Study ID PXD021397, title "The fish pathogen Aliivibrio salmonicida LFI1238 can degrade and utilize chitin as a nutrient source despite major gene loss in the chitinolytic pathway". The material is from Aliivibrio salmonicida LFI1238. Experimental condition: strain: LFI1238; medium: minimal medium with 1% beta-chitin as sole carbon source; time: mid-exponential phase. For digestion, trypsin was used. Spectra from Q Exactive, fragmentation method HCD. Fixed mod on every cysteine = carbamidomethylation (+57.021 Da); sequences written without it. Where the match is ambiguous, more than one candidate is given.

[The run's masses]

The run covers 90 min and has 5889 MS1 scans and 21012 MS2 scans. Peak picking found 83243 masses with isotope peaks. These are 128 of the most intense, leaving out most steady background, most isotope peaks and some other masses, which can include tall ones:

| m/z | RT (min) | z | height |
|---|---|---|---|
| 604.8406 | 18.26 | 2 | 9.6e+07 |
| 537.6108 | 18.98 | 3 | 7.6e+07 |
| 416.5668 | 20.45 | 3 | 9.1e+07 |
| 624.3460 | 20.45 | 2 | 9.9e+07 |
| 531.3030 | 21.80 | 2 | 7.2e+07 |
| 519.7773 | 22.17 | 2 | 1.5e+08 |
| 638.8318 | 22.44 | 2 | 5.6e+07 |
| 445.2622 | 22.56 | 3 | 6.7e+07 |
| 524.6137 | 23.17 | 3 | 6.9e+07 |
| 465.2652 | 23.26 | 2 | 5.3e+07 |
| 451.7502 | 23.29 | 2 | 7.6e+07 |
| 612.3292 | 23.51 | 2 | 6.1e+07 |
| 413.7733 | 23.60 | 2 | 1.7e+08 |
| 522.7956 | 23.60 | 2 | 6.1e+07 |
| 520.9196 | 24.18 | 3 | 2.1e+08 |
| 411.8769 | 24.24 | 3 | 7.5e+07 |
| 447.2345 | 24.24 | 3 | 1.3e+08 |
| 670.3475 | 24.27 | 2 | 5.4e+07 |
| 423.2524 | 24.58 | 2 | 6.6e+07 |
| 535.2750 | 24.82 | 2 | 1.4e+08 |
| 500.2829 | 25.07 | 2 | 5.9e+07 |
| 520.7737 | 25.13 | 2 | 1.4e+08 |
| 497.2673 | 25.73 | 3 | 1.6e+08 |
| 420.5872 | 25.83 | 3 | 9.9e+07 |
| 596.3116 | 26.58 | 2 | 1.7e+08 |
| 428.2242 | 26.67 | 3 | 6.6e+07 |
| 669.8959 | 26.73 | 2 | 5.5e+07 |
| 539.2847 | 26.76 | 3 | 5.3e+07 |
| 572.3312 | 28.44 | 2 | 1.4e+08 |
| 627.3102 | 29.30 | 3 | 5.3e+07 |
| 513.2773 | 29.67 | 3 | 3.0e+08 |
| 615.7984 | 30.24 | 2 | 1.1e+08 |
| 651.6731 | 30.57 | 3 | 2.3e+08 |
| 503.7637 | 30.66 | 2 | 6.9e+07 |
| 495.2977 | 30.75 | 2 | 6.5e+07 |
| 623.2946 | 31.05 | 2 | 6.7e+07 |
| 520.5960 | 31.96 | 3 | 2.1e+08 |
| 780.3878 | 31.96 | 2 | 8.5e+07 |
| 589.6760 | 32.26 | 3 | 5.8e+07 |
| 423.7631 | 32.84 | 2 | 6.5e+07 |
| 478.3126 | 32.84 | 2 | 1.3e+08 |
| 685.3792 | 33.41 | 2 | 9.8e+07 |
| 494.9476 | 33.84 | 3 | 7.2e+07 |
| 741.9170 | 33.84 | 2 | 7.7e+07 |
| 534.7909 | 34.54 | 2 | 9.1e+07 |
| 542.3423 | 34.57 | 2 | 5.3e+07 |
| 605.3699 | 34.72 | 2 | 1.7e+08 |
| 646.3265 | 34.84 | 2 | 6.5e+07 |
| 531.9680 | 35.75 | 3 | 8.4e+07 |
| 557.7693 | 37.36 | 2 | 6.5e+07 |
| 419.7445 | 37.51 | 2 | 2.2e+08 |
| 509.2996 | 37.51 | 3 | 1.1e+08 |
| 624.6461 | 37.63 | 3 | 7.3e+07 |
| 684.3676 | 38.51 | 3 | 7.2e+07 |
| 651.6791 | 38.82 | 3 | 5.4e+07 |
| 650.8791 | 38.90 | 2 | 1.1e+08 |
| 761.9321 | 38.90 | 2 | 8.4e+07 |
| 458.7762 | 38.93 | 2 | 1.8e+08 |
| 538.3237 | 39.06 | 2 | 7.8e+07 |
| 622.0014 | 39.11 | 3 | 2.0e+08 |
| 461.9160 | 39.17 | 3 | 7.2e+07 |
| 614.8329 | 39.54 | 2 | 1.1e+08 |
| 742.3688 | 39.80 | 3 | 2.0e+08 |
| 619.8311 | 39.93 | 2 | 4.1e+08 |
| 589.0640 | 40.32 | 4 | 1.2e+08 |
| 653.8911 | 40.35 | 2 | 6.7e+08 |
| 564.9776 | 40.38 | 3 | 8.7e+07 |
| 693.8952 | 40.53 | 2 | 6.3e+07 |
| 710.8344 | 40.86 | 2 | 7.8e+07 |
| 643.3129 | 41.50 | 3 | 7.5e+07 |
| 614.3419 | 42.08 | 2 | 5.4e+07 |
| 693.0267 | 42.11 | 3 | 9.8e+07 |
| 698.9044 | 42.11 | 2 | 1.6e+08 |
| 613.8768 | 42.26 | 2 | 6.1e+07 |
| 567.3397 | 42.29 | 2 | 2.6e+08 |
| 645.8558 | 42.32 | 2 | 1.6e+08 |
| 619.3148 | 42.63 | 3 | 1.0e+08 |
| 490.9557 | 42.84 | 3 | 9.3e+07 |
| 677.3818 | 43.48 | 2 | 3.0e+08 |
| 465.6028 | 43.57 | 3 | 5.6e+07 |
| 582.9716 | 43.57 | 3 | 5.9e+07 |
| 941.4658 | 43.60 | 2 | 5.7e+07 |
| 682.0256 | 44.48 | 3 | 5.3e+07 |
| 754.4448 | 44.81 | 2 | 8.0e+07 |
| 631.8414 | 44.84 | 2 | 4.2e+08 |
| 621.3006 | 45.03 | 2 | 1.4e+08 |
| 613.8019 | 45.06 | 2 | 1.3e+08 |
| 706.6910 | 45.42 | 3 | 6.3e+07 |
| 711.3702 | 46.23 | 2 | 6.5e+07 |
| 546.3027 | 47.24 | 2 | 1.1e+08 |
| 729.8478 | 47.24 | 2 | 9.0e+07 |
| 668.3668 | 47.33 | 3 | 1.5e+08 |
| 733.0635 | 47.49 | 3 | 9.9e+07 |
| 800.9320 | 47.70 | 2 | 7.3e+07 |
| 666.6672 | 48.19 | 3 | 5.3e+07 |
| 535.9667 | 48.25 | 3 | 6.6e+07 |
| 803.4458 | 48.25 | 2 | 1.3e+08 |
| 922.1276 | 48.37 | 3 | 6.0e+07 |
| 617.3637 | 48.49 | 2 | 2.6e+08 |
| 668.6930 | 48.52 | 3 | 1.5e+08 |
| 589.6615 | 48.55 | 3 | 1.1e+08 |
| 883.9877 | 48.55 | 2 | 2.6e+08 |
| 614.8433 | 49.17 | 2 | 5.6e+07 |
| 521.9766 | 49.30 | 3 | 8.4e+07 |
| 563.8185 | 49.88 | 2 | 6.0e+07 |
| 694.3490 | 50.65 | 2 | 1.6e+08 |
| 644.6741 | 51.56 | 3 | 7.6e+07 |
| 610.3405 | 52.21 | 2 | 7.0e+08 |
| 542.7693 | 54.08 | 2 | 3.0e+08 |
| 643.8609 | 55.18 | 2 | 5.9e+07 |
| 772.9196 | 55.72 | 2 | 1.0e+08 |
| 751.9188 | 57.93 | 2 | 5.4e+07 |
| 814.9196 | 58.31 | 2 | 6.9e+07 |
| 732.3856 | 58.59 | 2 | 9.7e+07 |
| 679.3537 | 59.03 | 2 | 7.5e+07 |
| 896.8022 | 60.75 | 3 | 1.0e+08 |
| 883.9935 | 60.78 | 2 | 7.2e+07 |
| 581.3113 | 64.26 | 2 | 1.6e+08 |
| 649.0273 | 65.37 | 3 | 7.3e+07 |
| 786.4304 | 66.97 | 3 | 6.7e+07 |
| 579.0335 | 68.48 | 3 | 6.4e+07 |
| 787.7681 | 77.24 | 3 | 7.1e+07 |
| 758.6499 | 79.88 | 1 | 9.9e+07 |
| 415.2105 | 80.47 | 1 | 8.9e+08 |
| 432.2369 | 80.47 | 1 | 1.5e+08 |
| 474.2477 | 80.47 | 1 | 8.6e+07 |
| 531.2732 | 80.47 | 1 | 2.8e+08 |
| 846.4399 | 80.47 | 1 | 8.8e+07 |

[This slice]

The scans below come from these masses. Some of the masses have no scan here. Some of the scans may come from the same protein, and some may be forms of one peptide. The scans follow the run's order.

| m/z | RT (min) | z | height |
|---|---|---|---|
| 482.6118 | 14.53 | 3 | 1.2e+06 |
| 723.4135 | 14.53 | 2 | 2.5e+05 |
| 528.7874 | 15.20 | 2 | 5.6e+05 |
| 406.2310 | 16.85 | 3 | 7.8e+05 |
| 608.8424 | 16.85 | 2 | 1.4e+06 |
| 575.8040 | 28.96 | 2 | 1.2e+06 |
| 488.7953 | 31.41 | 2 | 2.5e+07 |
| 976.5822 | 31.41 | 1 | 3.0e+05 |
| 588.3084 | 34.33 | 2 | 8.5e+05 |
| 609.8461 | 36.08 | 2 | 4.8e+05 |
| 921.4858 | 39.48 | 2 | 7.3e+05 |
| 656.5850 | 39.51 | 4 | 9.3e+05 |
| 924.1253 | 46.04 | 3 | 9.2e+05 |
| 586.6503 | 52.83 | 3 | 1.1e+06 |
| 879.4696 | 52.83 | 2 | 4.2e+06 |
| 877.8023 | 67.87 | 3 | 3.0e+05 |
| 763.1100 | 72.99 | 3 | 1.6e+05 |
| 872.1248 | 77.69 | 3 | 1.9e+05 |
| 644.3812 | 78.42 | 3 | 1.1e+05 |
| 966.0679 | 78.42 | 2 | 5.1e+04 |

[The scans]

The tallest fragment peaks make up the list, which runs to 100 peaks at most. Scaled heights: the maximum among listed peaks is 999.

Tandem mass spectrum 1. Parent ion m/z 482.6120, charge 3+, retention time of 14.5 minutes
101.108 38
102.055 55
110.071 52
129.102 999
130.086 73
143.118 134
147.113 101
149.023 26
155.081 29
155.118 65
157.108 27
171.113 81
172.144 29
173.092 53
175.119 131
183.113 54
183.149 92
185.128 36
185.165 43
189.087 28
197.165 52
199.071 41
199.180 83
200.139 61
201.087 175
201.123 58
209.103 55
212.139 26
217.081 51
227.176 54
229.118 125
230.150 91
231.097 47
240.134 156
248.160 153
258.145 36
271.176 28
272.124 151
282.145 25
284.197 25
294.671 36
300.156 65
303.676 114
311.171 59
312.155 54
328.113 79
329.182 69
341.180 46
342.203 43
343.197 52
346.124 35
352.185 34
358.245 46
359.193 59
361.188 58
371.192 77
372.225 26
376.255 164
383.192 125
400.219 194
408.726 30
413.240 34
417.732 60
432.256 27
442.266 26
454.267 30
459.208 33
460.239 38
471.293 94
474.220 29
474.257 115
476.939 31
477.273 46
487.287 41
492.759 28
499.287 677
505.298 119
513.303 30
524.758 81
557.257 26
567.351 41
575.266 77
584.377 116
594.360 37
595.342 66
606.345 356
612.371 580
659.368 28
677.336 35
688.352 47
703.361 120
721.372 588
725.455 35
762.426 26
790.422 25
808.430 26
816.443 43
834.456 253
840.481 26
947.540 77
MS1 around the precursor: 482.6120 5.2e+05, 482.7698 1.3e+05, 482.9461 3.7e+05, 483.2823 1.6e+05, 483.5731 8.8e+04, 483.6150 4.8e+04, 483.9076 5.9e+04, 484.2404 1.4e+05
Likeliest peptide: KAEAVLLDTEKTK
How sure: 0.99
Fragment matches: y1 = 147.113; y2 = 248.160; y3 = 376.255; y4 = 505.298; y5 = 606.345; y5^2 = 303.676; y6 = 721.372; y6^2 = 361.188; y7 = 834.456; y7^2 = 417.732; y8 = 947.540; y12^2 = 659.368; b2 = 200.139; b3 = 329.182; b4 = 400.219; b5 = 499.287; b6 = 612.371; b7 = 725.455; b8 = 840.481; y1-H2O = 129.102; y1-NH3 = 130.086; y2-H2O = 230.150; y3-H2O = 358.245; y4-H2O = 487.287; y5-H2O^2 = 294.671; y6-H2O = 703.361; y6-H2O^2 = 352.185; y7-H2O = 816.443; y7-H2O^2 = 408.726; b2-NH3 = 183.113; b3-H2O = 311.171; b3-NH3 = 312.155; b4-NH3 = 383.192; b6-H2O = 594.360; b6-NH3 = 595.342; a1 = 101.108; a2 = 172.144; a4 = 372.225; a5 = 471.293; a6 = 584.377; p-NH3^3 = 476.939; internal AV-CO = 143.118; internal AV = 171.113; internal AE-CO = 173.092; internal DT-CO = 189.087; internal DT-H2O = 199.071; internal LL-CO = 199.180; internal AE = 201.087; internal LD-CO = 201.123; internal DT = 217.081; internal LL = 227.176; internal LD = 229.118; internal TE = 231.097; internal EK-H2O = 240.134; internal EK = 258.145; internal AEA = 272.124; internal EAV-H2O = 282.145; internal AVL = 284.197; internal EAV = 300.156; internal DTE-H2O = 328.113; internal TEK-H2O = 341.180; internal LLD = 342.203; internal DTE = 346.124; internal TEK = 359.193; internal AEAV = 371.192; internal EAVL = 413.240; internal LDTE = 459.208; internal TEKT = 460.239; internal DTEK = 474.220; E immonium = 102.055; p-NH3^3 13C = 477.273

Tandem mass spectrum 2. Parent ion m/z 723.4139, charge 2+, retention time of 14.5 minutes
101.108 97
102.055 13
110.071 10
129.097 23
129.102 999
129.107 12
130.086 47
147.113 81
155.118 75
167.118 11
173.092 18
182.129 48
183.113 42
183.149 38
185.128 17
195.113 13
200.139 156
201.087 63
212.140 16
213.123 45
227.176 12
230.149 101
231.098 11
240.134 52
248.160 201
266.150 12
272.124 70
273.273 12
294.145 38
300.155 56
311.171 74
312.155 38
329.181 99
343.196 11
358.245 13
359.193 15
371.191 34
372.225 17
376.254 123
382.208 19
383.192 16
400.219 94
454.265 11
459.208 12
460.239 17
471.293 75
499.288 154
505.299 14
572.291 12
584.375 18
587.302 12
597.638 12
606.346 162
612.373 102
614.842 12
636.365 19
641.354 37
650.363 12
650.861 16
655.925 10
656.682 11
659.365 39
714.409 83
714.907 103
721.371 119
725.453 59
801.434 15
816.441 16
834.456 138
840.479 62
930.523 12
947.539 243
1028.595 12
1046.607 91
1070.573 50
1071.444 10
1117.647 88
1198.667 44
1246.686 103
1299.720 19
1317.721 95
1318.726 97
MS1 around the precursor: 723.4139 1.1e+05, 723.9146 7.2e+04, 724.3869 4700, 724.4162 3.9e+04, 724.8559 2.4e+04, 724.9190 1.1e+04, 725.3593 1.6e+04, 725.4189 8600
Same neutral mass as scan 1, in a different charge state and at about the same time. Recurring here: that scan's y2, y3, y4, y5, y6, y7, y8 and y12^2.
Likeliest peptide: KAEAVLLDTEKTK
How sure: 0.99
Fragment matches: y1 = 147.113; y2 = 248.160; y3 = 376.254; y4 = 505.299; y5 = 606.346; y6 = 721.371; y7 = 834.456; y8 = 947.539; y9 = 1046.607; y10 = 1117.647; y11 = 1246.686; y12 = 1317.721; y12^2 = 659.365; b2 = 200.139; b3 = 329.181; b4 = 400.219; b5 = 499.288; b6 = 612.373; b7 = 725.453; b8 = 840.479; b10 = 1070.573; b11 = 1198.667; b12 = 1299.720; b12^2 = 650.363; y1-H2O = 129.102; y1-NH3 = 130.086; y2-H2O = 230.149; y3-H2O = 358.245; y7-H2O = 816.441; y9-H2O = 1028.595; y11-H2O^2 = 614.842; b2-H2O = 182.129; b2-NH3 = 183.113; b3-H2O = 311.171; b3-NH3 = 312.155; b4-H2O = 382.208; b4-NH3 = 383.192; b12-H2O^2 = 641.354; a1 = 101.108; a4 = 372.225; a5 = 471.293; a6 = 584.375; p-H2O^2 = 714.409; internal AE-CO = 173.092; internal AE = 201.087; internal LL = 227.176; internal TE = 231.098; internal AEA = 272.124; internal EAV = 300.155; internal TEK = 359.193; internal AEAV = 371.191; internal LDTE = 459.208; internal TEKT = 460.239; E immonium = 102.055; b12^2 13C = 650.861; p-H2O^2 13C = 714.907; y12 13C = 1318.726

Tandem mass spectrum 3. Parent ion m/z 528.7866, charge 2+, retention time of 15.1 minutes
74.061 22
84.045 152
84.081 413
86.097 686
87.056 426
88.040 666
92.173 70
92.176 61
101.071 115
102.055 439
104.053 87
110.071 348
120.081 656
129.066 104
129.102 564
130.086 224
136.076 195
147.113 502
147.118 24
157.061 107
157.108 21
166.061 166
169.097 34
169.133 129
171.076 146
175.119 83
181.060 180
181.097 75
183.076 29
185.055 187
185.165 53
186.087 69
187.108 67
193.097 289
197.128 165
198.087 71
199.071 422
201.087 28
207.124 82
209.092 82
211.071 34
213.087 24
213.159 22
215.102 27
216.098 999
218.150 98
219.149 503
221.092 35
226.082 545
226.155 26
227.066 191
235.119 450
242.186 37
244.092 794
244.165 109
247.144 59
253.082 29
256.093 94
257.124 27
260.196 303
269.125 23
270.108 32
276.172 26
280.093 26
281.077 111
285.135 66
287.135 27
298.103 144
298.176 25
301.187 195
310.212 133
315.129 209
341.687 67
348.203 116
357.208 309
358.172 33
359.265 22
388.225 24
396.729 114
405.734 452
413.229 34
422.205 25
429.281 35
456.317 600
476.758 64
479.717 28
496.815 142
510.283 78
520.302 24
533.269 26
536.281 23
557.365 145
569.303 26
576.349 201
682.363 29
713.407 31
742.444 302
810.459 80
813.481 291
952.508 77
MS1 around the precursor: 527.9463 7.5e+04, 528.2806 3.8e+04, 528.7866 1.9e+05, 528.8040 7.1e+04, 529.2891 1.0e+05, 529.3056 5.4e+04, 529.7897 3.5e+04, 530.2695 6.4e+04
Likeliest peptide: NEAGQTPVLK
How sure: 0.99
Fragment matches: y1 = 147.113; y2 = 260.196; y3 = 359.265; y4 = 456.317; y5 = 557.365; y7 = 742.444; y8 = 813.481; b2 = 244.092; b3 = 315.129; y1-H2O = 129.102; y1-NH3 = 130.086; y2-H2O = 242.186; b2-H2O = 226.082; b2-NH3 = 227.066; b3-NH3 = 298.103; a1 = 87.056; a2 = 216.098; a3 = 287.135; internal AGQ = 257.124; internal TPV = 298.176; internal PVL = 310.212; internal AGQT = 358.172; T immonium = 74.061; E-H2O immonium = 84.045; K-NH3 immonium = 84.081; L/I immonium = 86.097; Q immonium = 101.071; E immonium = 102.055
Likely interfering peptide: FVPHFKPGK (2+), giving b2 = 247.144; y3 = 301.187; y4 = 429.281; y5 = 576.349; y6 = 713.407; y7 = 810.459

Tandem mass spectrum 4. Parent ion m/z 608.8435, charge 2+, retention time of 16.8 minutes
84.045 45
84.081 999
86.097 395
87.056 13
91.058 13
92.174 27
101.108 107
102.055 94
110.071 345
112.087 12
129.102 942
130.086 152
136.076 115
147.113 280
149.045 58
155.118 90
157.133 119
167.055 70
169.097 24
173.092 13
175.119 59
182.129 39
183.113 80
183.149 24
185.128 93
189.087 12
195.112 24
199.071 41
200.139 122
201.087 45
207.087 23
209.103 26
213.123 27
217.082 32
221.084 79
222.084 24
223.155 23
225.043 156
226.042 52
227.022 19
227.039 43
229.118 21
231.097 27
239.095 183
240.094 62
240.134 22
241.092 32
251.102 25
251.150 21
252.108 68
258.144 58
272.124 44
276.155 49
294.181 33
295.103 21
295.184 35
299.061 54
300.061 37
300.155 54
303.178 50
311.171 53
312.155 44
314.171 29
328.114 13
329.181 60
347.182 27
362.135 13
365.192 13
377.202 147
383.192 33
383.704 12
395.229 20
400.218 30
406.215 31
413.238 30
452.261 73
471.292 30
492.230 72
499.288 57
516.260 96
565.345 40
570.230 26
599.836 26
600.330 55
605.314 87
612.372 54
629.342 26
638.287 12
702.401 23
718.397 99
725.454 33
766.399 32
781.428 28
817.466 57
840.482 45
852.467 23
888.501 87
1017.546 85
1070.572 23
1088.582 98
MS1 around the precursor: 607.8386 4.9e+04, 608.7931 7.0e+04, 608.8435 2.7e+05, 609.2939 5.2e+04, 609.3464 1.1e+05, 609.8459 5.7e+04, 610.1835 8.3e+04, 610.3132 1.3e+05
Compared with scan 2, this peptide measures about 229.14 Da lighter. Shared peaks include scan 2's b3, b4, b5, b6, b7, b8, b10 and y1. Shifted by that mass: that scan's y4 to 276.155 (y2 here), y5 to 377.202 (y3 here), y6 to 492.230 (y4 here), y7 to 605.314 (y5 here), y8 to 718.397 (y6 here).
Likeliest peptide: KAEAVLLDTEK
How sure: 0.99
Fragment matches: y1 = 147.113; y2 = 276.155; y3 = 377.202; y4 = 492.230; y5 = 605.314; y6 = 718.397; y7 = 817.466; y8 = 888.501; y9 = 1017.546; y10 = 1088.582; b2 = 200.139; b3 = 329.181; b4 = 400.218; b5 = 499.288; b6 = 612.372; b7 = 725.454; b8 = 840.482; b10 = 1070.572; y1-H2O = 129.102; y1-NH3 = 130.086; y2-H2O = 258.144; b2-H2O = 182.129; b2-NH3 = 183.113; b3-H2O = 311.171; b3-NH3 = 312.155; b4-NH3 = 383.192; a1 = 101.108; a5 = 471.292; p-H2O^2 = 599.836; p-NH3^2 = 600.330; internal AEA = 272.124; internal EAV = 300.155; internal EAVL = 413.238; E-H2O immonium = 84.045; K-NH3 immonium = 84.081; L/I immonium = 86.097; E immonium = 102.055
Likely interfering peptide: HNLALHLDGAR (2+), giving y1 = 175.119; b2 = 252.108; y3 = 303.178; b3 = 365.192; y7 = 781.428; y8 = 852.467

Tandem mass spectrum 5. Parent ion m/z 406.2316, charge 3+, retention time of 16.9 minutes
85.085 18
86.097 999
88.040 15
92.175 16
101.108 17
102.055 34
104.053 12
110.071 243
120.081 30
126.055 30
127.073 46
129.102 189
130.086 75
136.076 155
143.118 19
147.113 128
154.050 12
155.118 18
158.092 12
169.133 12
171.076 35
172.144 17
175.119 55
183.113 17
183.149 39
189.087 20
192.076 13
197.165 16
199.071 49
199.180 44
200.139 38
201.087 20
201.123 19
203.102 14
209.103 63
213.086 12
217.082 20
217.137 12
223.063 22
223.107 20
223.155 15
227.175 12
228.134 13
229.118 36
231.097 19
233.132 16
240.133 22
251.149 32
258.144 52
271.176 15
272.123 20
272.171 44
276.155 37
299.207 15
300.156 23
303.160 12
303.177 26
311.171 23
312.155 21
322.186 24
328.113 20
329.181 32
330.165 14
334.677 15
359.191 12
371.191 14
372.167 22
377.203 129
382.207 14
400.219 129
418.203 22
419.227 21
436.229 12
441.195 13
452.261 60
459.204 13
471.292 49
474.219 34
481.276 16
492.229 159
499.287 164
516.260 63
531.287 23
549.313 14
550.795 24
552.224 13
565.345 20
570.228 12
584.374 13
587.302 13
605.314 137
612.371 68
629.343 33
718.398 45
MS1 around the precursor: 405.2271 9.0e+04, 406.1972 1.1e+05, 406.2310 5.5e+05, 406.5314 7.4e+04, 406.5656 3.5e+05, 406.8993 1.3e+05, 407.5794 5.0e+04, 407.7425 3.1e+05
Same neutral mass as scan 4, at another charge and at about the same time. The peaks in common include scan 4's b5, b6, y1, y2, y3, y4, y5 and y6.
Likeliest peptide: KAEAVLLDTEK
How sure: 0.99
Fragment matches: y1 = 147.113; y2 = 276.155; y3 = 377.203; y4 = 492.229; y5 = 605.314; y5^2 = 303.160; y6 = 718.398; b2 = 200.139; b3 = 329.181; b4 = 400.219; b5 = 499.287; b6 = 612.371; y1-H2O = 129.102; y1-NH3 = 130.086; y2-H2O = 258.144; y3-H2O = 359.191; y4-H2O = 474.219; y5-H2O = 587.302; b2-NH3 = 183.113; b3-H2O = 311.171; b3-NH3 = 312.155; b4-H2O = 382.207; b5-H2O = 481.276; a1 = 101.108; a2 = 172.144; a5 = 471.292; a6 = 584.374; internal DT-CO = 189.087; internal DT-H2O = 199.071; internal LL-CO = 199.180; internal AE = 201.087; internal LD-CO = 201.123; internal TE-CO = 203.102; internal TE-H2O = 213.086; internal DT = 217.082; internal LL = 227.175; internal LD = 229.118; internal TE = 231.097; internal AEA = 272.123; internal EAV = 300.156; internal LDT = 330.165; internal AEAV = 371.191; internal LDTE = 459.204; L/I immonium = 86.097; D immonium = 88.040; E immonium = 102.055
Likely interfering peptide: HNLALHLDGAR (3+), giving y1 = 175.119; y3 = 303.177; y4 = 418.203; b4 = 436.229; y5 = 531.287; b5 = 549.313

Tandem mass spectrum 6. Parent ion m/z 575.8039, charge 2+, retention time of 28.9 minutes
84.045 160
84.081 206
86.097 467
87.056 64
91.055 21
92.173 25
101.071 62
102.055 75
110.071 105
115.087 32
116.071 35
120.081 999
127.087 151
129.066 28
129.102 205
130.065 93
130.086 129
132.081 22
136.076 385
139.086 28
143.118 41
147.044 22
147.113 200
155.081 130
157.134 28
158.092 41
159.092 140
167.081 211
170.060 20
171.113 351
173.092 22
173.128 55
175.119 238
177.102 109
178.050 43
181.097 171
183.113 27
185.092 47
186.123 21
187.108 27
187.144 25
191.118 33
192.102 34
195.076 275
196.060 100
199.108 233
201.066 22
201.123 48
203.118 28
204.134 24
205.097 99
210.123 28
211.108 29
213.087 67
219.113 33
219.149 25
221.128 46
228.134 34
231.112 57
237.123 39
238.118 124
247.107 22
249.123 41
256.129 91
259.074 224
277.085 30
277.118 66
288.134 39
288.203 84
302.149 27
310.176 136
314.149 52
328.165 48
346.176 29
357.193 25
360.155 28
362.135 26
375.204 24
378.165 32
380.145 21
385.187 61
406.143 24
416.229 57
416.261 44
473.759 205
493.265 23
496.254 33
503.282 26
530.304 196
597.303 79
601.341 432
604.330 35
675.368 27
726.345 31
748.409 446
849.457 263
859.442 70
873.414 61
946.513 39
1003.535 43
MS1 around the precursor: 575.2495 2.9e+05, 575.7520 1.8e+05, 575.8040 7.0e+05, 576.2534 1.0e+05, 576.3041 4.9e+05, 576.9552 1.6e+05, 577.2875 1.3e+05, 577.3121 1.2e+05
Likeliest peptide: FGPTFANQIR
How sure: 0.99
Fragment matches: y1 = 175.119; y2 = 288.203; y3 = 416.261; y4 = 530.304; y5 = 601.341; y6 = 748.409; y7 = 849.457; y8 = 946.513; y8^2 = 473.759; y9 = 1003.535; b2 = 205.097; b3 = 302.149; y1-NH3 = 158.092; y7-H2O^2 = 416.229; y9-H2O^2 = 493.265; b4-H2O = 385.187; a2 = 177.102; internal GPT-H2O = 238.118; internal GPT = 256.129; internal PTF-H2O = 328.165; internal PTF = 346.176; Q-NH3 immonium = 84.045; L/I immonium = 86.097; N immonium = 87.056; Q immonium = 101.071; F immonium = 120.081
Likely interfering peptide: EM(ox)FETWYK (2+), giving y1 = 147.113; b2 = 277.085; y2 = 310.176; y3 = 496.254; y4 = 597.303; y5 = 726.345; y6 = 873.414

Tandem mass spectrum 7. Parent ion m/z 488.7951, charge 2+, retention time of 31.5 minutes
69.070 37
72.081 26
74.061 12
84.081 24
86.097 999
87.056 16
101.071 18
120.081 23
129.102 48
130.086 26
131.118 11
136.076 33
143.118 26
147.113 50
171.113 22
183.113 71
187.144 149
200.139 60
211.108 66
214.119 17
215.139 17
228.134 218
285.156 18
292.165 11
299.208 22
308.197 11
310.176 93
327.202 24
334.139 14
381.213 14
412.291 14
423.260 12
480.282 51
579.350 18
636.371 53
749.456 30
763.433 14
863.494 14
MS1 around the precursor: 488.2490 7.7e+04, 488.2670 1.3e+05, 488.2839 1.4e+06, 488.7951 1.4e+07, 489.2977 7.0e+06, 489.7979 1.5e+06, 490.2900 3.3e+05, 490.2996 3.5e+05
Likeliest peptide: INLGVGIYK
How sure: 0.99
Fragment matches: y1 = 147.113; y2 = 310.176; y3 = 423.260; y4 = 480.282; y5 = 579.350; y6 = 636.371; y7 = 749.456; y8 = 863.494; b2 = 228.134; y1-H2O = 129.102; y1-NH3 = 130.086; y2-H2O = 292.165; b2-NH3 = 211.108; b4-NH3 = 381.213; a2 = 200.139; internal LG-CO = 143.118; internal LG = 171.113; internal GVG = 214.119; internal NLG = 285.156; internal LGVG = 327.202; V immonium = 72.081; K-NH3 immonium = 84.081; L/I immonium = 86.097; N immonium = 87.056; Y immonium = 136.076

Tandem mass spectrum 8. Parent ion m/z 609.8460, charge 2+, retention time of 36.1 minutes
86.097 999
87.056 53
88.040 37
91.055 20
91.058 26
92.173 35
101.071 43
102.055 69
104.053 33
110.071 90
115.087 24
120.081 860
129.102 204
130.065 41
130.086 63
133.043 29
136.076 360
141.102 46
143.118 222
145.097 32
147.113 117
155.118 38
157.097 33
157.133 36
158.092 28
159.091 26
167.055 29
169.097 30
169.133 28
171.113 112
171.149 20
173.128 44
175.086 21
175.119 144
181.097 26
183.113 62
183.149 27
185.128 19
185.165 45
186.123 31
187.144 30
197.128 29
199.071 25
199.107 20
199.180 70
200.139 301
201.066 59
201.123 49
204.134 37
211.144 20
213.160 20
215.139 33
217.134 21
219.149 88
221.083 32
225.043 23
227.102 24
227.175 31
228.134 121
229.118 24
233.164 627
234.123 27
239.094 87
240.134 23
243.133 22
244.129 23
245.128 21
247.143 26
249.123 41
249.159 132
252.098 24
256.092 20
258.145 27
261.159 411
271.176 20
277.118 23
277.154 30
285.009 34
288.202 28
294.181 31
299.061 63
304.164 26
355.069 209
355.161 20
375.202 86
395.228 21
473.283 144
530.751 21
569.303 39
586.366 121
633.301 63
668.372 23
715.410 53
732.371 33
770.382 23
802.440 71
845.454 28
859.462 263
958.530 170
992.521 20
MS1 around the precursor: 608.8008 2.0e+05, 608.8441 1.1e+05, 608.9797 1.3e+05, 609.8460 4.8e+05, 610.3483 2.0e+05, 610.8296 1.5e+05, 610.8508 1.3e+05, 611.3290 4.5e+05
Likeliest peptide: LFVGSEIGQLR
How sure: 0.99
Fragment matches: y1 = 175.119; y2 = 288.202; y4 = 473.283; y5 = 586.366; y6 = 715.410; y7 = 802.440; y8 = 859.462; y9 = 958.530; b2 = 261.159; y1-NH3 = 158.092; y2-NH3 = 271.176; a2 = 233.164; internal VG-CO = 129.102; internal IG-CO = 143.118; internal VG = 157.097; internal IG = 171.113; internal EI-CO = 215.139; internal FV-CO = 219.149; internal EI = 243.133; internal VGS = 244.129; internal FV = 247.143; internal FVG = 304.164; L/I immonium = 86.097; Q immonium = 101.071; E immonium = 102.055; F immonium = 120.081

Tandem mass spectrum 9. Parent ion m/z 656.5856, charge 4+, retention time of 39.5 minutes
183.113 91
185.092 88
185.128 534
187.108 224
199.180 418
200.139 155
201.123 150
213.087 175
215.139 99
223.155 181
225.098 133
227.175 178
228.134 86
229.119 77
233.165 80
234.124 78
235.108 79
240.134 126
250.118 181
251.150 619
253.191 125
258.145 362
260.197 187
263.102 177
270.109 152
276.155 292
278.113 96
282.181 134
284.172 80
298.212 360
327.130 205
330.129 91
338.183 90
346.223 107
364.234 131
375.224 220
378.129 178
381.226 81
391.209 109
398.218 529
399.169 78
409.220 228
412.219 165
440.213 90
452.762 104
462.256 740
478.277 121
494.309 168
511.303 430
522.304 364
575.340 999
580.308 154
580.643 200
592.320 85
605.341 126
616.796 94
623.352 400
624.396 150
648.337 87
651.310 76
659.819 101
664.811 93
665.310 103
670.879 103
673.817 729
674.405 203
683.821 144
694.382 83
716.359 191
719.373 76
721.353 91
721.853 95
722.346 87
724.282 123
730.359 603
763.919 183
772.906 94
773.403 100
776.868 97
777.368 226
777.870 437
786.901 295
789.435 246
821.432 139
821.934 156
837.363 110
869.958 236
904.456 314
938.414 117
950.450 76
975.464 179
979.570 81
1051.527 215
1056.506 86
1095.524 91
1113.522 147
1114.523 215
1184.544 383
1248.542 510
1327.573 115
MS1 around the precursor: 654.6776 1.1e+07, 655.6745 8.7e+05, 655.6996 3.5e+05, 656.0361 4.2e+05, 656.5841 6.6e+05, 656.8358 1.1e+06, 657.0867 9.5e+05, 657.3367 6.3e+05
Likeliest peptide: ALSHLTPTNCHNLLFDDVLSVEK
How sure: 0.99
Fragment matches: y2 = 276.155; y3 = 375.224; y4 = 462.256; y5 = 575.340; y6 = 674.405; y7 = 789.435; y8 = 904.456; y9 = 1051.527; b2 = 185.128; b4 = 409.220; b5 = 522.304; b6 = 623.352; b10 = 1095.524; b11^2 = 616.796; b12^2 = 673.817; b13^2 = 730.359; b14^2 = 786.901; b17^2 = 975.464; y2-H2O = 258.145; b4-H2O = 391.209; b6-H2O = 605.341; b12-H2O^2 = 664.811; b12-NH3^2 = 665.310; a4 = 381.226; a5 = 494.309; internal DDV = 330.129; internal LSH = 338.183; internal FDD = 378.129; internal HNLL = 478.277; internal PTNCHN = 724.282

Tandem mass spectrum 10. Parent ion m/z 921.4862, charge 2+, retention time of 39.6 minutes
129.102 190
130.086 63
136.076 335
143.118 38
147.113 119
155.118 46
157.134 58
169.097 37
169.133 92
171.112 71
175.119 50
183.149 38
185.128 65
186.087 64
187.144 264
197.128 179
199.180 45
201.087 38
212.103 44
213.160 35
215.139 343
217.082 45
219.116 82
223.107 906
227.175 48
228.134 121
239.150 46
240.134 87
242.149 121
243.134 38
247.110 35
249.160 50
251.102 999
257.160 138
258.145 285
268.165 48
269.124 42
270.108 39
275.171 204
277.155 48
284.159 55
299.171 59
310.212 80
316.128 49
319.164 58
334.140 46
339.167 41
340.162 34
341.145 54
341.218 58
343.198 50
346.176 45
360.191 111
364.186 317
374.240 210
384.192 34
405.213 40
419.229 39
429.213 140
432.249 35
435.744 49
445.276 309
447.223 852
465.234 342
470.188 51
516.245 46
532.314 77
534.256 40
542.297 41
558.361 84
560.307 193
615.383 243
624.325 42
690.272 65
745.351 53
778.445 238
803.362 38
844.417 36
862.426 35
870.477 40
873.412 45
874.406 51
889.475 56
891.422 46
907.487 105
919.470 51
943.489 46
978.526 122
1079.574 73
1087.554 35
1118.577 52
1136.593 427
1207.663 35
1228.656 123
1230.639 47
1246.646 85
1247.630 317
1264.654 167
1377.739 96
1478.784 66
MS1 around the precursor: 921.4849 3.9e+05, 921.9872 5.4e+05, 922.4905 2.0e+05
Likeliest peptide: SYLTIQGTAEYGLAVQK
How sure: 0.99
Fragment matches: y1 = 147.113; y2 = 275.171; y3 = 374.240; y4 = 445.276; y5 = 558.361; y6 = 615.383; y7 = 778.445; y8 = 907.487; y9 = 978.526; y10 = 1079.574; y11 = 1136.593; y12 = 1264.654; y13 = 1377.739; y14 = 1478.784; b2 = 251.102; b3 = 364.186; b4 = 465.234; y1-H2O = 129.102; y1-NH3 = 130.086; y2-H2O = 257.160; y2-NH3 = 258.145; y8-H2O = 889.475; y11-H2O = 1118.577; y12-H2O = 1246.646; y12-NH3 = 1247.630; b3-H2O = 346.176; b4-H2O = 447.223; b5-H2O = 560.307; a2 = 223.107; internal GL-CO = 143.118; internal LA-CO = 157.134; internal GL = 171.112; internal LA = 185.128; internal QG = 186.087; internal LT-CO = 187.144; internal LT-H2O = 197.128; internal AE = 201.087; internal LT = 215.139; internal VQ = 228.134; internal IQ = 242.149; internal YL-CO = 249.160; internal YL = 277.155; internal IQG = 299.171; internal GLAV = 341.218; internal TIQ = 343.198; internal YGLA = 405.213; Y immonium = 136.076

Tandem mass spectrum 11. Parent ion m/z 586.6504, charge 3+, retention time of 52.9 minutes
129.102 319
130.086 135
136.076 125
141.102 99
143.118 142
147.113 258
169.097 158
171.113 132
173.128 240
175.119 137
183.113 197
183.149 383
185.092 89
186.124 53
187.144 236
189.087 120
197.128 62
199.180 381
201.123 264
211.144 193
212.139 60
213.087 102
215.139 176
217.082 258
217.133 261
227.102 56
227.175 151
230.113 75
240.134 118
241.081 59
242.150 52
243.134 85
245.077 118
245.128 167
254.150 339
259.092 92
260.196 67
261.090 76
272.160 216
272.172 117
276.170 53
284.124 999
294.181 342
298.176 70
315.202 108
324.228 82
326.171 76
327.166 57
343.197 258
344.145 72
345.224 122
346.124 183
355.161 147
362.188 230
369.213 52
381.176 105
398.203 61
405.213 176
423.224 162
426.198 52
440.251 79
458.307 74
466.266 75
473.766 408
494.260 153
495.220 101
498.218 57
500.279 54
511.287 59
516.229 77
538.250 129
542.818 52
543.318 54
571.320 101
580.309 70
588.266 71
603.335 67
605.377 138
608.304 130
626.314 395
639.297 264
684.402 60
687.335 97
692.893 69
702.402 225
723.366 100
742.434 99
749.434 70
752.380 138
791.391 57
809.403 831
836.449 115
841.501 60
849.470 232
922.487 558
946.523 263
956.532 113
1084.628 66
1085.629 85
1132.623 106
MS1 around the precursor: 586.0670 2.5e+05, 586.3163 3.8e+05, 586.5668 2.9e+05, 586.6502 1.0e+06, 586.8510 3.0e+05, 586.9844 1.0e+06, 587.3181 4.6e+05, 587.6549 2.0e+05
Likeliest peptide: ISAAPADPILGLTDEFK
How sure: 0.99
Fragment matches: y1 = 147.113; y2 = 294.181; y3 = 423.224; y4 = 538.250; y5 = 639.297; y6 = 752.380; y7 = 809.403; y8 = 922.487; y10 = 1132.623; b2 = 201.123; b3 = 272.160; b4 = 343.197; b5 = 440.251; b6 = 511.287; b7 = 626.314; b8 = 723.366; b9 = 836.449; y1-H2O = 129.102; y1-NH3 = 130.086; y2-H2O = 276.170; y3-H2O = 405.213; y7-H2O = 791.391; b2-H2O = 183.113; b3-H2O = 254.150; b7-H2O = 608.304; a2 = 173.128; a4 = 315.202; internal SAA = 230.113; internal AAP = 240.134; internal PAD = 284.124; internal PIL = 324.228; internal DPI = 326.171; internal SAAP = 327.166; internal TDE = 346.124; internal APAD = 355.161; internal PADP = 381.176; internal PADPI = 494.260
Likely interfering peptide: GSLSEEELLEAVKDVHFIGLR (4+), giving y1 = 175.119; y3 = 345.224; y4 = 458.307; y5 = 605.377; y6 = 742.434; y7 = 841.501; y8 = 956.532; y9 = 1084.628

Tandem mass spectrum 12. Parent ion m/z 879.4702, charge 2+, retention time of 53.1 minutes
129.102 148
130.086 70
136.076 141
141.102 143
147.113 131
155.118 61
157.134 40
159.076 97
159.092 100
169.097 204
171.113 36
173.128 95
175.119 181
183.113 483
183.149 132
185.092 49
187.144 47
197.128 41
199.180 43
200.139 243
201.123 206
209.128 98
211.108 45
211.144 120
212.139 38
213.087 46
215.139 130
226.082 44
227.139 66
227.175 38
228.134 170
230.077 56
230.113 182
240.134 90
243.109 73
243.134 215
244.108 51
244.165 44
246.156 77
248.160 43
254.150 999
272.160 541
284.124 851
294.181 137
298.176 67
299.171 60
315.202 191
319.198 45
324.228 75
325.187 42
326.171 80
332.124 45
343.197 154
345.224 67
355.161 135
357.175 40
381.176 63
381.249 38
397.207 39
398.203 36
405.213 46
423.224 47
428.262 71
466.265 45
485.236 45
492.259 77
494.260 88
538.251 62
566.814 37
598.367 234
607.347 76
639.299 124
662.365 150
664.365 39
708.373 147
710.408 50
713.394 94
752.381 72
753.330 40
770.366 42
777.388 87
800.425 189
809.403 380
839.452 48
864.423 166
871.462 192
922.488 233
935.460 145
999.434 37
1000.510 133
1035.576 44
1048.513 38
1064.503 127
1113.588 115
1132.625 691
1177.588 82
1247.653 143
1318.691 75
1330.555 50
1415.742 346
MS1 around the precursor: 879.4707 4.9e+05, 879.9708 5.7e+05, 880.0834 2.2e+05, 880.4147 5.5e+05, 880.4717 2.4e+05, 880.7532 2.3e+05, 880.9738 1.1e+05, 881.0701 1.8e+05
The same neutral mass as scan 11, at another charge and at about the same time. The peaks in common include that scan's y2, y3, y4, y5, y6, y7, y8 and y10.
Likeliest peptide: ISAAPADPILGLTDEFK
How sure: 0.99
Fragment matches: y1 = 147.113; y2 = 294.181; y3 = 423.224; y4 = 538.251; y5 = 639.299; y6 = 752.381; y7 = 809.403; y8 = 922.488; y9 = 1035.576; y10 = 1132.625; y10^2 = 566.814; y11 = 1247.653; y12 = 1318.691; y13 = 1415.742; y13^2 = 708.373; b2 = 201.123; b3 = 272.160; b4 = 343.197; y1-H2O = 129.102; y1-NH3 = 130.086; y3-H2O = 405.213; b2-H2O = 183.113; b3-H2O = 254.150; b4-H2O = 325.187; a2 = 173.128; a3 = 244.165; a4 = 315.202; internal AP-CO = 141.102; internal SA = 159.076; internal AP = 169.097; internal LG = 171.113; internal PI-CO = 183.149; internal DP-CO = 185.092; internal LT-CO = 187.144; internal LT-H2O = 197.128; internal IL-CO = 199.180; internal PI = 211.144; internal DP = 213.087; internal LT = 215.139; internal IL = 227.175; internal SAA = 230.113; internal AAP = 240.134; internal PAD = 284.124; internal PIL = 324.228; internal DPI = 326.171; internal APAD = 355.161; internal PADP = 381.176; internal PILG = 381.249; internal ADPI = 397.207; internal PADPI = 494.260; internal PADPIL = 607.347
Likely interfering peptide: IENQEGVDNFDSILEASDGIM(ox)VAR (3+), giving y1 = 175.119; b2 = 243.134; y2 = 246.156; y3 = 345.224; b3 = 357.175; b4 = 485.236; y4 = 492.259; y6 = 662.365; b7 = 770.366; y7 = 777.388; y8 = 864.423; y9 = 935.460; b9 = 999.434; y10 = 1064.503; y11 = 1177.588

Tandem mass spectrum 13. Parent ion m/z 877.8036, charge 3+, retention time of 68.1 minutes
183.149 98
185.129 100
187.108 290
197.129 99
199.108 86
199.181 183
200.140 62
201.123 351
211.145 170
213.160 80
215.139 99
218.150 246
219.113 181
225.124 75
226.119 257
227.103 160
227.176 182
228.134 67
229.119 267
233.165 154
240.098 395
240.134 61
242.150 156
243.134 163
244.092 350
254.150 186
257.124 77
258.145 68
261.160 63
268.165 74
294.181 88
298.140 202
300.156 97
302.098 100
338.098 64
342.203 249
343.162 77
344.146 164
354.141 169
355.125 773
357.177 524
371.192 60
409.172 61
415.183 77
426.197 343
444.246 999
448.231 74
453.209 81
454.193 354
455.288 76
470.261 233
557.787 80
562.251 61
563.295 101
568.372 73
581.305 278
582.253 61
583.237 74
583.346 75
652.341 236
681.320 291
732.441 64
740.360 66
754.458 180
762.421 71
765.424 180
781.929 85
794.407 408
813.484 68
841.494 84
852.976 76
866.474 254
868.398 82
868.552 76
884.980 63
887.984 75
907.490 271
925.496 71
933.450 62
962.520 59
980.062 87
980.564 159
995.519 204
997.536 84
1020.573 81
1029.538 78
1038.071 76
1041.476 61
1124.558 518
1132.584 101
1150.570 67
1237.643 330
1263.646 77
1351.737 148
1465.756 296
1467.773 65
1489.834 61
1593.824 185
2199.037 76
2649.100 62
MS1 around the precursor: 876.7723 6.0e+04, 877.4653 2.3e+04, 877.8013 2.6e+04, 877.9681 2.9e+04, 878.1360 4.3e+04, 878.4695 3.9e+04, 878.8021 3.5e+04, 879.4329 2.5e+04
Likeliest peptide: QQDVEVLLLQDLLEETLAHPEAK
How sure: 0.99
Fragment matches: y2 = 218.150; y4 = 444.246; y5 = 581.305; y6 = 652.341; y7 = 765.424; y8 = 866.474; y9 = 995.519; y10 = 1124.558; y11 = 1237.643; y13 = 1465.756; y14 = 1593.824; b2 = 257.124; b8 = 925.496; y2-H2O = 200.140; y2-NH3 = 201.123; y5-H2O = 563.295; b2-NH3 = 240.098; b3-H2O = 354.141; b3-NH3 = 355.125; b4-H2O = 453.209; b4-NH3 = 454.193; b5-H2O = 582.253; b5-NH3 = 583.237; b6-H2O = 681.320; b7-H2O = 794.407; b8-H2O = 907.490; b9-H2O = 1020.573; b13-H2O = 1489.834; internal LA = 185.129; internal TL-H2O = 197.129; internal PE-CO = 199.108; internal LL-CO = 199.181; internal VL = 213.160; internal TL = 215.139; internal LE-H2O = 225.124; internal PE = 227.103; internal LL = 227.176; internal VE = 229.119; internal LQ = 242.150; internal LE = 243.134; internal QD = 244.092; internal PEA = 298.140; internal EVL = 342.203; internal QDV = 343.162; internal DVE = 344.146; internal LQD = 357.177; internal EVLL = 455.288; internal LLQD = 470.261

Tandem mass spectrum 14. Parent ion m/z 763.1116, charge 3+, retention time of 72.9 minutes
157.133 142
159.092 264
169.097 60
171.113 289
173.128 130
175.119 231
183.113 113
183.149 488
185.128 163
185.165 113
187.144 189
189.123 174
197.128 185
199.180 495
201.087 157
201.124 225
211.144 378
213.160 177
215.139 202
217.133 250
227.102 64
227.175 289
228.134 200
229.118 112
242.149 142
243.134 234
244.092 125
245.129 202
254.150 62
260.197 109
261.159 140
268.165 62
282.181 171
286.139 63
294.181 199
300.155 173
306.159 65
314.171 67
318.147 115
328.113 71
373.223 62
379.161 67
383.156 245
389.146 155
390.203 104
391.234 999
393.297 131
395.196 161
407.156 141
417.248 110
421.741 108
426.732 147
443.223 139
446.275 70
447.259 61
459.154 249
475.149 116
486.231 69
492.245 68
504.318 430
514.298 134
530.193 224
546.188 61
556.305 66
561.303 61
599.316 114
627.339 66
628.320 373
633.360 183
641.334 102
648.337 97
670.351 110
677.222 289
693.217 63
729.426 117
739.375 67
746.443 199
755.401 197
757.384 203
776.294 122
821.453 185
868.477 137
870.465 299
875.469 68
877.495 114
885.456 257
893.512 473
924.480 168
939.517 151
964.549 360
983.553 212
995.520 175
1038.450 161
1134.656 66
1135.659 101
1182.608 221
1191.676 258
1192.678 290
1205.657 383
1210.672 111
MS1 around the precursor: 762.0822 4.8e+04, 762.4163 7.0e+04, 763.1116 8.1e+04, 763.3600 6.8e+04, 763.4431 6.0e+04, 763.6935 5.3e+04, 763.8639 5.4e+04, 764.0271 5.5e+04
Likeliest peptide: NNKELASILLGGLAFIELPFK
How sure: 0.90
Fragment matches: y2 = 294.181; y3 = 391.234; y4 = 504.318; y5 = 633.360; y6 = 746.443; y7 = 893.512; y7^2 = 447.259; y8 = 964.549; y10 = 1134.656; y11 = 1191.676; b4 = 486.231; b5 = 599.316; b6 = 670.351; b7 = 757.384; b8 = 870.465; b9 = 983.553; b12 = 1210.672; y3-H2O = 373.223; b7-H2O = 739.375; b8-H2O^2 = 426.732; b12-H2O = 1192.678; internal LGG = 228.134; internal GLA = 242.149; internal ELA = 314.171; internal FIE = 390.203
Likely interfering peptide: LLYGLTGM(ox)TIPIAYLSDWLK (3+), giving b2 = 227.175; y2 = 260.197; y3 = 446.275; y4 = 561.303; y5 = 648.337; y7 = 924.480; y8 = 995.520; y10 = 1205.657

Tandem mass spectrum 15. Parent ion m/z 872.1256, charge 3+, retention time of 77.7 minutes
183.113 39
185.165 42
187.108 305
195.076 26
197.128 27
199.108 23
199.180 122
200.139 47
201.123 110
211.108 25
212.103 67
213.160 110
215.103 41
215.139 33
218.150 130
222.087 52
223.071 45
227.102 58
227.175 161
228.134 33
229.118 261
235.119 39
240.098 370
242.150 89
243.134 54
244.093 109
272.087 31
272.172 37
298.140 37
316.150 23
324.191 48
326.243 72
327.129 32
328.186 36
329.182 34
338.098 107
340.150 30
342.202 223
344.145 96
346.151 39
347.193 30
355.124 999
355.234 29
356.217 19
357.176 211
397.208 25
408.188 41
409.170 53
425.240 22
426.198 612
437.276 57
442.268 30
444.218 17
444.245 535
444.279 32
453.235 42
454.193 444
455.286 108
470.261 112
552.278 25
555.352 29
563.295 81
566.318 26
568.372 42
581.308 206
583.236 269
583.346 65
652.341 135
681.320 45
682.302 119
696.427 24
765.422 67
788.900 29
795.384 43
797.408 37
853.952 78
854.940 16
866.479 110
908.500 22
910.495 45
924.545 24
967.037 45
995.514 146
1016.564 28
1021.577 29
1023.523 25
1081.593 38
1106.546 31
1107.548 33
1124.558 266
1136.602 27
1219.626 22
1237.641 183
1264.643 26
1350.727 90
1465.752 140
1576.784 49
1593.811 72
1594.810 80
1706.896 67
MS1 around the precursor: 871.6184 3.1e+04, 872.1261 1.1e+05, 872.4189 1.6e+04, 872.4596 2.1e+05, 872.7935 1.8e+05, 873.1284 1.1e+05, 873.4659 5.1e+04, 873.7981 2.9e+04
Relative to scan 13, the neutral mass is about 17.03 Da lighter. Shared peaks include scan 13's y6, y7, y8, y9, y10, y11, y13 and y14. Shifted by that mass: that scan's b2 to 240.098.
Likeliest peptide: (pyro)-QQDVEVLLLQDLLEETLAHPEAK
How sure: 0.99
Fragment matches: y2 = 218.150; y3 = 347.193; y4 = 444.245; y5 = 581.308; y6 = 652.341; y7 = 765.422; y8 = 866.479; y9 = 995.514; y10 = 1124.558; y11 = 1237.641; y12 = 1350.727; y13 = 1465.752; y14 = 1593.811; y14^2 = 797.408; y15 = 1706.896; y15^2 = 853.952; y16^2 = 910.495; y17^2 = 967.037; y18^2 = 1016.564; b2 = 240.098; b3 = 355.124; b4 = 454.193; b5 = 583.236; b6 = 682.302; b7 = 795.384; b11 = 1264.643; y2-H2O = 200.139; y2-NH3 = 201.123; y3-H2O = 329.182; y5-H2O = 563.295; y10-H2O = 1106.546; y11-H2O = 1219.626; y14-NH3 = 1576.784; y14-NH3^2 = 788.900; b2-H2O = 222.087; b2-NH3 = 223.071; b3-NH3 = 338.098; a2 = 212.103; a3 = 327.129; a4 = 426.198; internal VL-CO = 185.165; internal DV-CO = 187.108; internal TL-H2O = 197.128; internal PE-CO = 199.108; internal LL-CO = 199.180; internal VE-H2O = 211.108; internal VL = 213.160; internal DV = 215.103; internal TL = 215.139; internal PE = 227.102; internal LL = 227.175; internal VE = 229.118; internal HP = 235.119; internal LQ = 242.150; internal LE = 243.134; internal QD = 244.093; internal PEA = 298.140; internal EVL-H2O = 324.191; internal VLL = 326.243; internal VEV = 328.186; internal EVL = 342.202; internal DVE = 344.145; internal LLQ = 355.234; internal LLE = 356.217; internal LQD = 357.176; internal EVLL = 455.286; internal LLQD = 470.261; y10-H2O 13C = 1107.548; y14 13C = 1594.810

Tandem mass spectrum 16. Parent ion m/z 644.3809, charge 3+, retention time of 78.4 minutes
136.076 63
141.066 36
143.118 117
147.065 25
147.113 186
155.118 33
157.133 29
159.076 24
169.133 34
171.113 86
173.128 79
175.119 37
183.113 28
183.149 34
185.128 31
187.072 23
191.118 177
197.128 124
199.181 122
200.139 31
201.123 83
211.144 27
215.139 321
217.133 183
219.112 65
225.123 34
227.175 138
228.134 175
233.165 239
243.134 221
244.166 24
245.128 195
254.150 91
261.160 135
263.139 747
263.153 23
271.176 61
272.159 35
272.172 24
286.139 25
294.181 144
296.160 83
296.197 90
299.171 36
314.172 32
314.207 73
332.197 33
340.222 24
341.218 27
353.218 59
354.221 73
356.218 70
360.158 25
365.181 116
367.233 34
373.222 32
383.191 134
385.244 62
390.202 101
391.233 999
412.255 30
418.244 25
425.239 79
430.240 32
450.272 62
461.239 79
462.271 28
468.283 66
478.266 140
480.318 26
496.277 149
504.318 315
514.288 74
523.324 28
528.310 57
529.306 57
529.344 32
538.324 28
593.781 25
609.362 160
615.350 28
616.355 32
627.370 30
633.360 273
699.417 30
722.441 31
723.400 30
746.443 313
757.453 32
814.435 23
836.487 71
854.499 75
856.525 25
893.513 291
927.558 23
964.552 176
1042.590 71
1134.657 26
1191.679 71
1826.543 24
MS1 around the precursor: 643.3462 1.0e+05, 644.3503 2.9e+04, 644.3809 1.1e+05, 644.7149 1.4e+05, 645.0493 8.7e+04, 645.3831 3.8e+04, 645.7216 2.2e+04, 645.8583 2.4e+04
Relative to scan 14, this peptide measures about 356.19 Da lighter. The peaks in common include that scan's y3, y4, y5, y6, y7, y8, y10 and y11. Shifted by that mass: that scan's b9 to 627.370 (b6 here), b12 to 854.499 (b9 here).
Likeliest peptide: ELASILLGGLAFIELPFK
How sure: 0.99
Fragment matches: y1 = 147.113; y2 = 294.181; y3 = 391.233; y4 = 504.318; y5 = 633.360; y6 = 746.443; y7 = 893.513; y8 = 964.552; y10 = 1134.657; y11 = 1191.679; b2 = 243.134; b3 = 314.172; b5 = 514.288; b6 = 627.370; b9 = 854.499; y3-H2O = 373.222; y5-H2O = 615.350; y14-NH3^2 = 757.453; b2-H2O = 225.123; b3-H2O = 296.160; b4-H2O = 383.191; b5-H2O = 496.277; b6-H2O = 609.362; b7-H2O = 722.441; b9-H2O = 836.487; a2 = 215.139; internal AS-H2O = 141.066; internal LG-CO = 143.118; internal LA-CO = 157.133; internal AS = 159.076; internal LG = 171.113; internal SI-CO = 173.128; internal SI-H2O = 183.113; internal LP-CO = 183.149; internal LA = 185.128; internal AF-CO = 191.118; internal IL-CO = 199.181; internal SI = 201.123; internal LP = 211.144; internal PF-CO = 217.133; internal AF = 219.112; internal IL = 227.175; internal LGG = 228.134; internal FI-CO = 233.165; internal PF = 245.128; internal LAS-H2O = 254.150; internal FI = 261.160; internal LAS = 272.159; internal SIL-H2O = 296.197; internal GGLA = 299.171; internal SIL = 314.207; internal LAF = 332.197; internal LLGG = 341.218; internal IEL = 356.218; internal LASI = 385.244; internal FIE = 390.202; internal AFIE = 461.239

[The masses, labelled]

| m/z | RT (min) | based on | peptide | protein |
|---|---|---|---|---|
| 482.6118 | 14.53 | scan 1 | KAEAVLLDTEKTK | aspC |
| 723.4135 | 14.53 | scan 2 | KAEAVLLDTEKTK | aspC |
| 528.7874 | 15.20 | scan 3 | NEAGQTPVLK | aspC |
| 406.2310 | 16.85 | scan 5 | KAEAVLLDTEK | aspC |
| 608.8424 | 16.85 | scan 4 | KAEAVLLDTEK | aspC |
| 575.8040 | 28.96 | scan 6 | FGPTFANQIR | arcA |
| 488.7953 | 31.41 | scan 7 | INLGVGIYK | aspC |
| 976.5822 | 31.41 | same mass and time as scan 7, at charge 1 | INLGVGIYK | aspC |
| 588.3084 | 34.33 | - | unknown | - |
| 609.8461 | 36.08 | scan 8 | LFVGSEIGQLR | arcA |
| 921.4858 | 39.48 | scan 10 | SYLTIQGTAEYGLAVQK | aspC |
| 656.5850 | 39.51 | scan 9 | ALSHLTPTNCHNLLFDDVLSVEK | arcA |
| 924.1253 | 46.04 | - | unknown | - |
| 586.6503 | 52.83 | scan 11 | ISAAPADPILGLTDEFK | aspC |
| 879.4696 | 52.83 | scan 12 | ISAAPADPILGLTDEFK | aspC |
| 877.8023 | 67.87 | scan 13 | QQDVEVLLLQDLLEETLAHPEAK | arcA |
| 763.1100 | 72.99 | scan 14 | NNKELASILLGGLAFIELPFK | arcA |
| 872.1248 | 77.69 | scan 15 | (pyro)-QQDVEVLLLQDLLEETLAHPEAK | arcA |
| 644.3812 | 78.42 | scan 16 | ELASILLGGLAFIELPFK | arcA |
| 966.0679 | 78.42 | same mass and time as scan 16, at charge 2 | ELASILLGGLAFIELPFK | arcA |

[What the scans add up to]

- Scans 1, 2, 3, 4, 5, 7, 10, 11 and 12: 6 peptides of Aminotransferase (aspC, B6EMI6). These scans cover residues 8-24, 32-50 and 54-83 of its 399 residues.
- Scans 6, 8, 9, 13, 14, 15 and 16: 6 peptides of Arginine deiminase (arcA, B6EMS7). These scans cover residues 4-14, 24-46, 60-82, 95-104 and 111-131 of its 406 residues.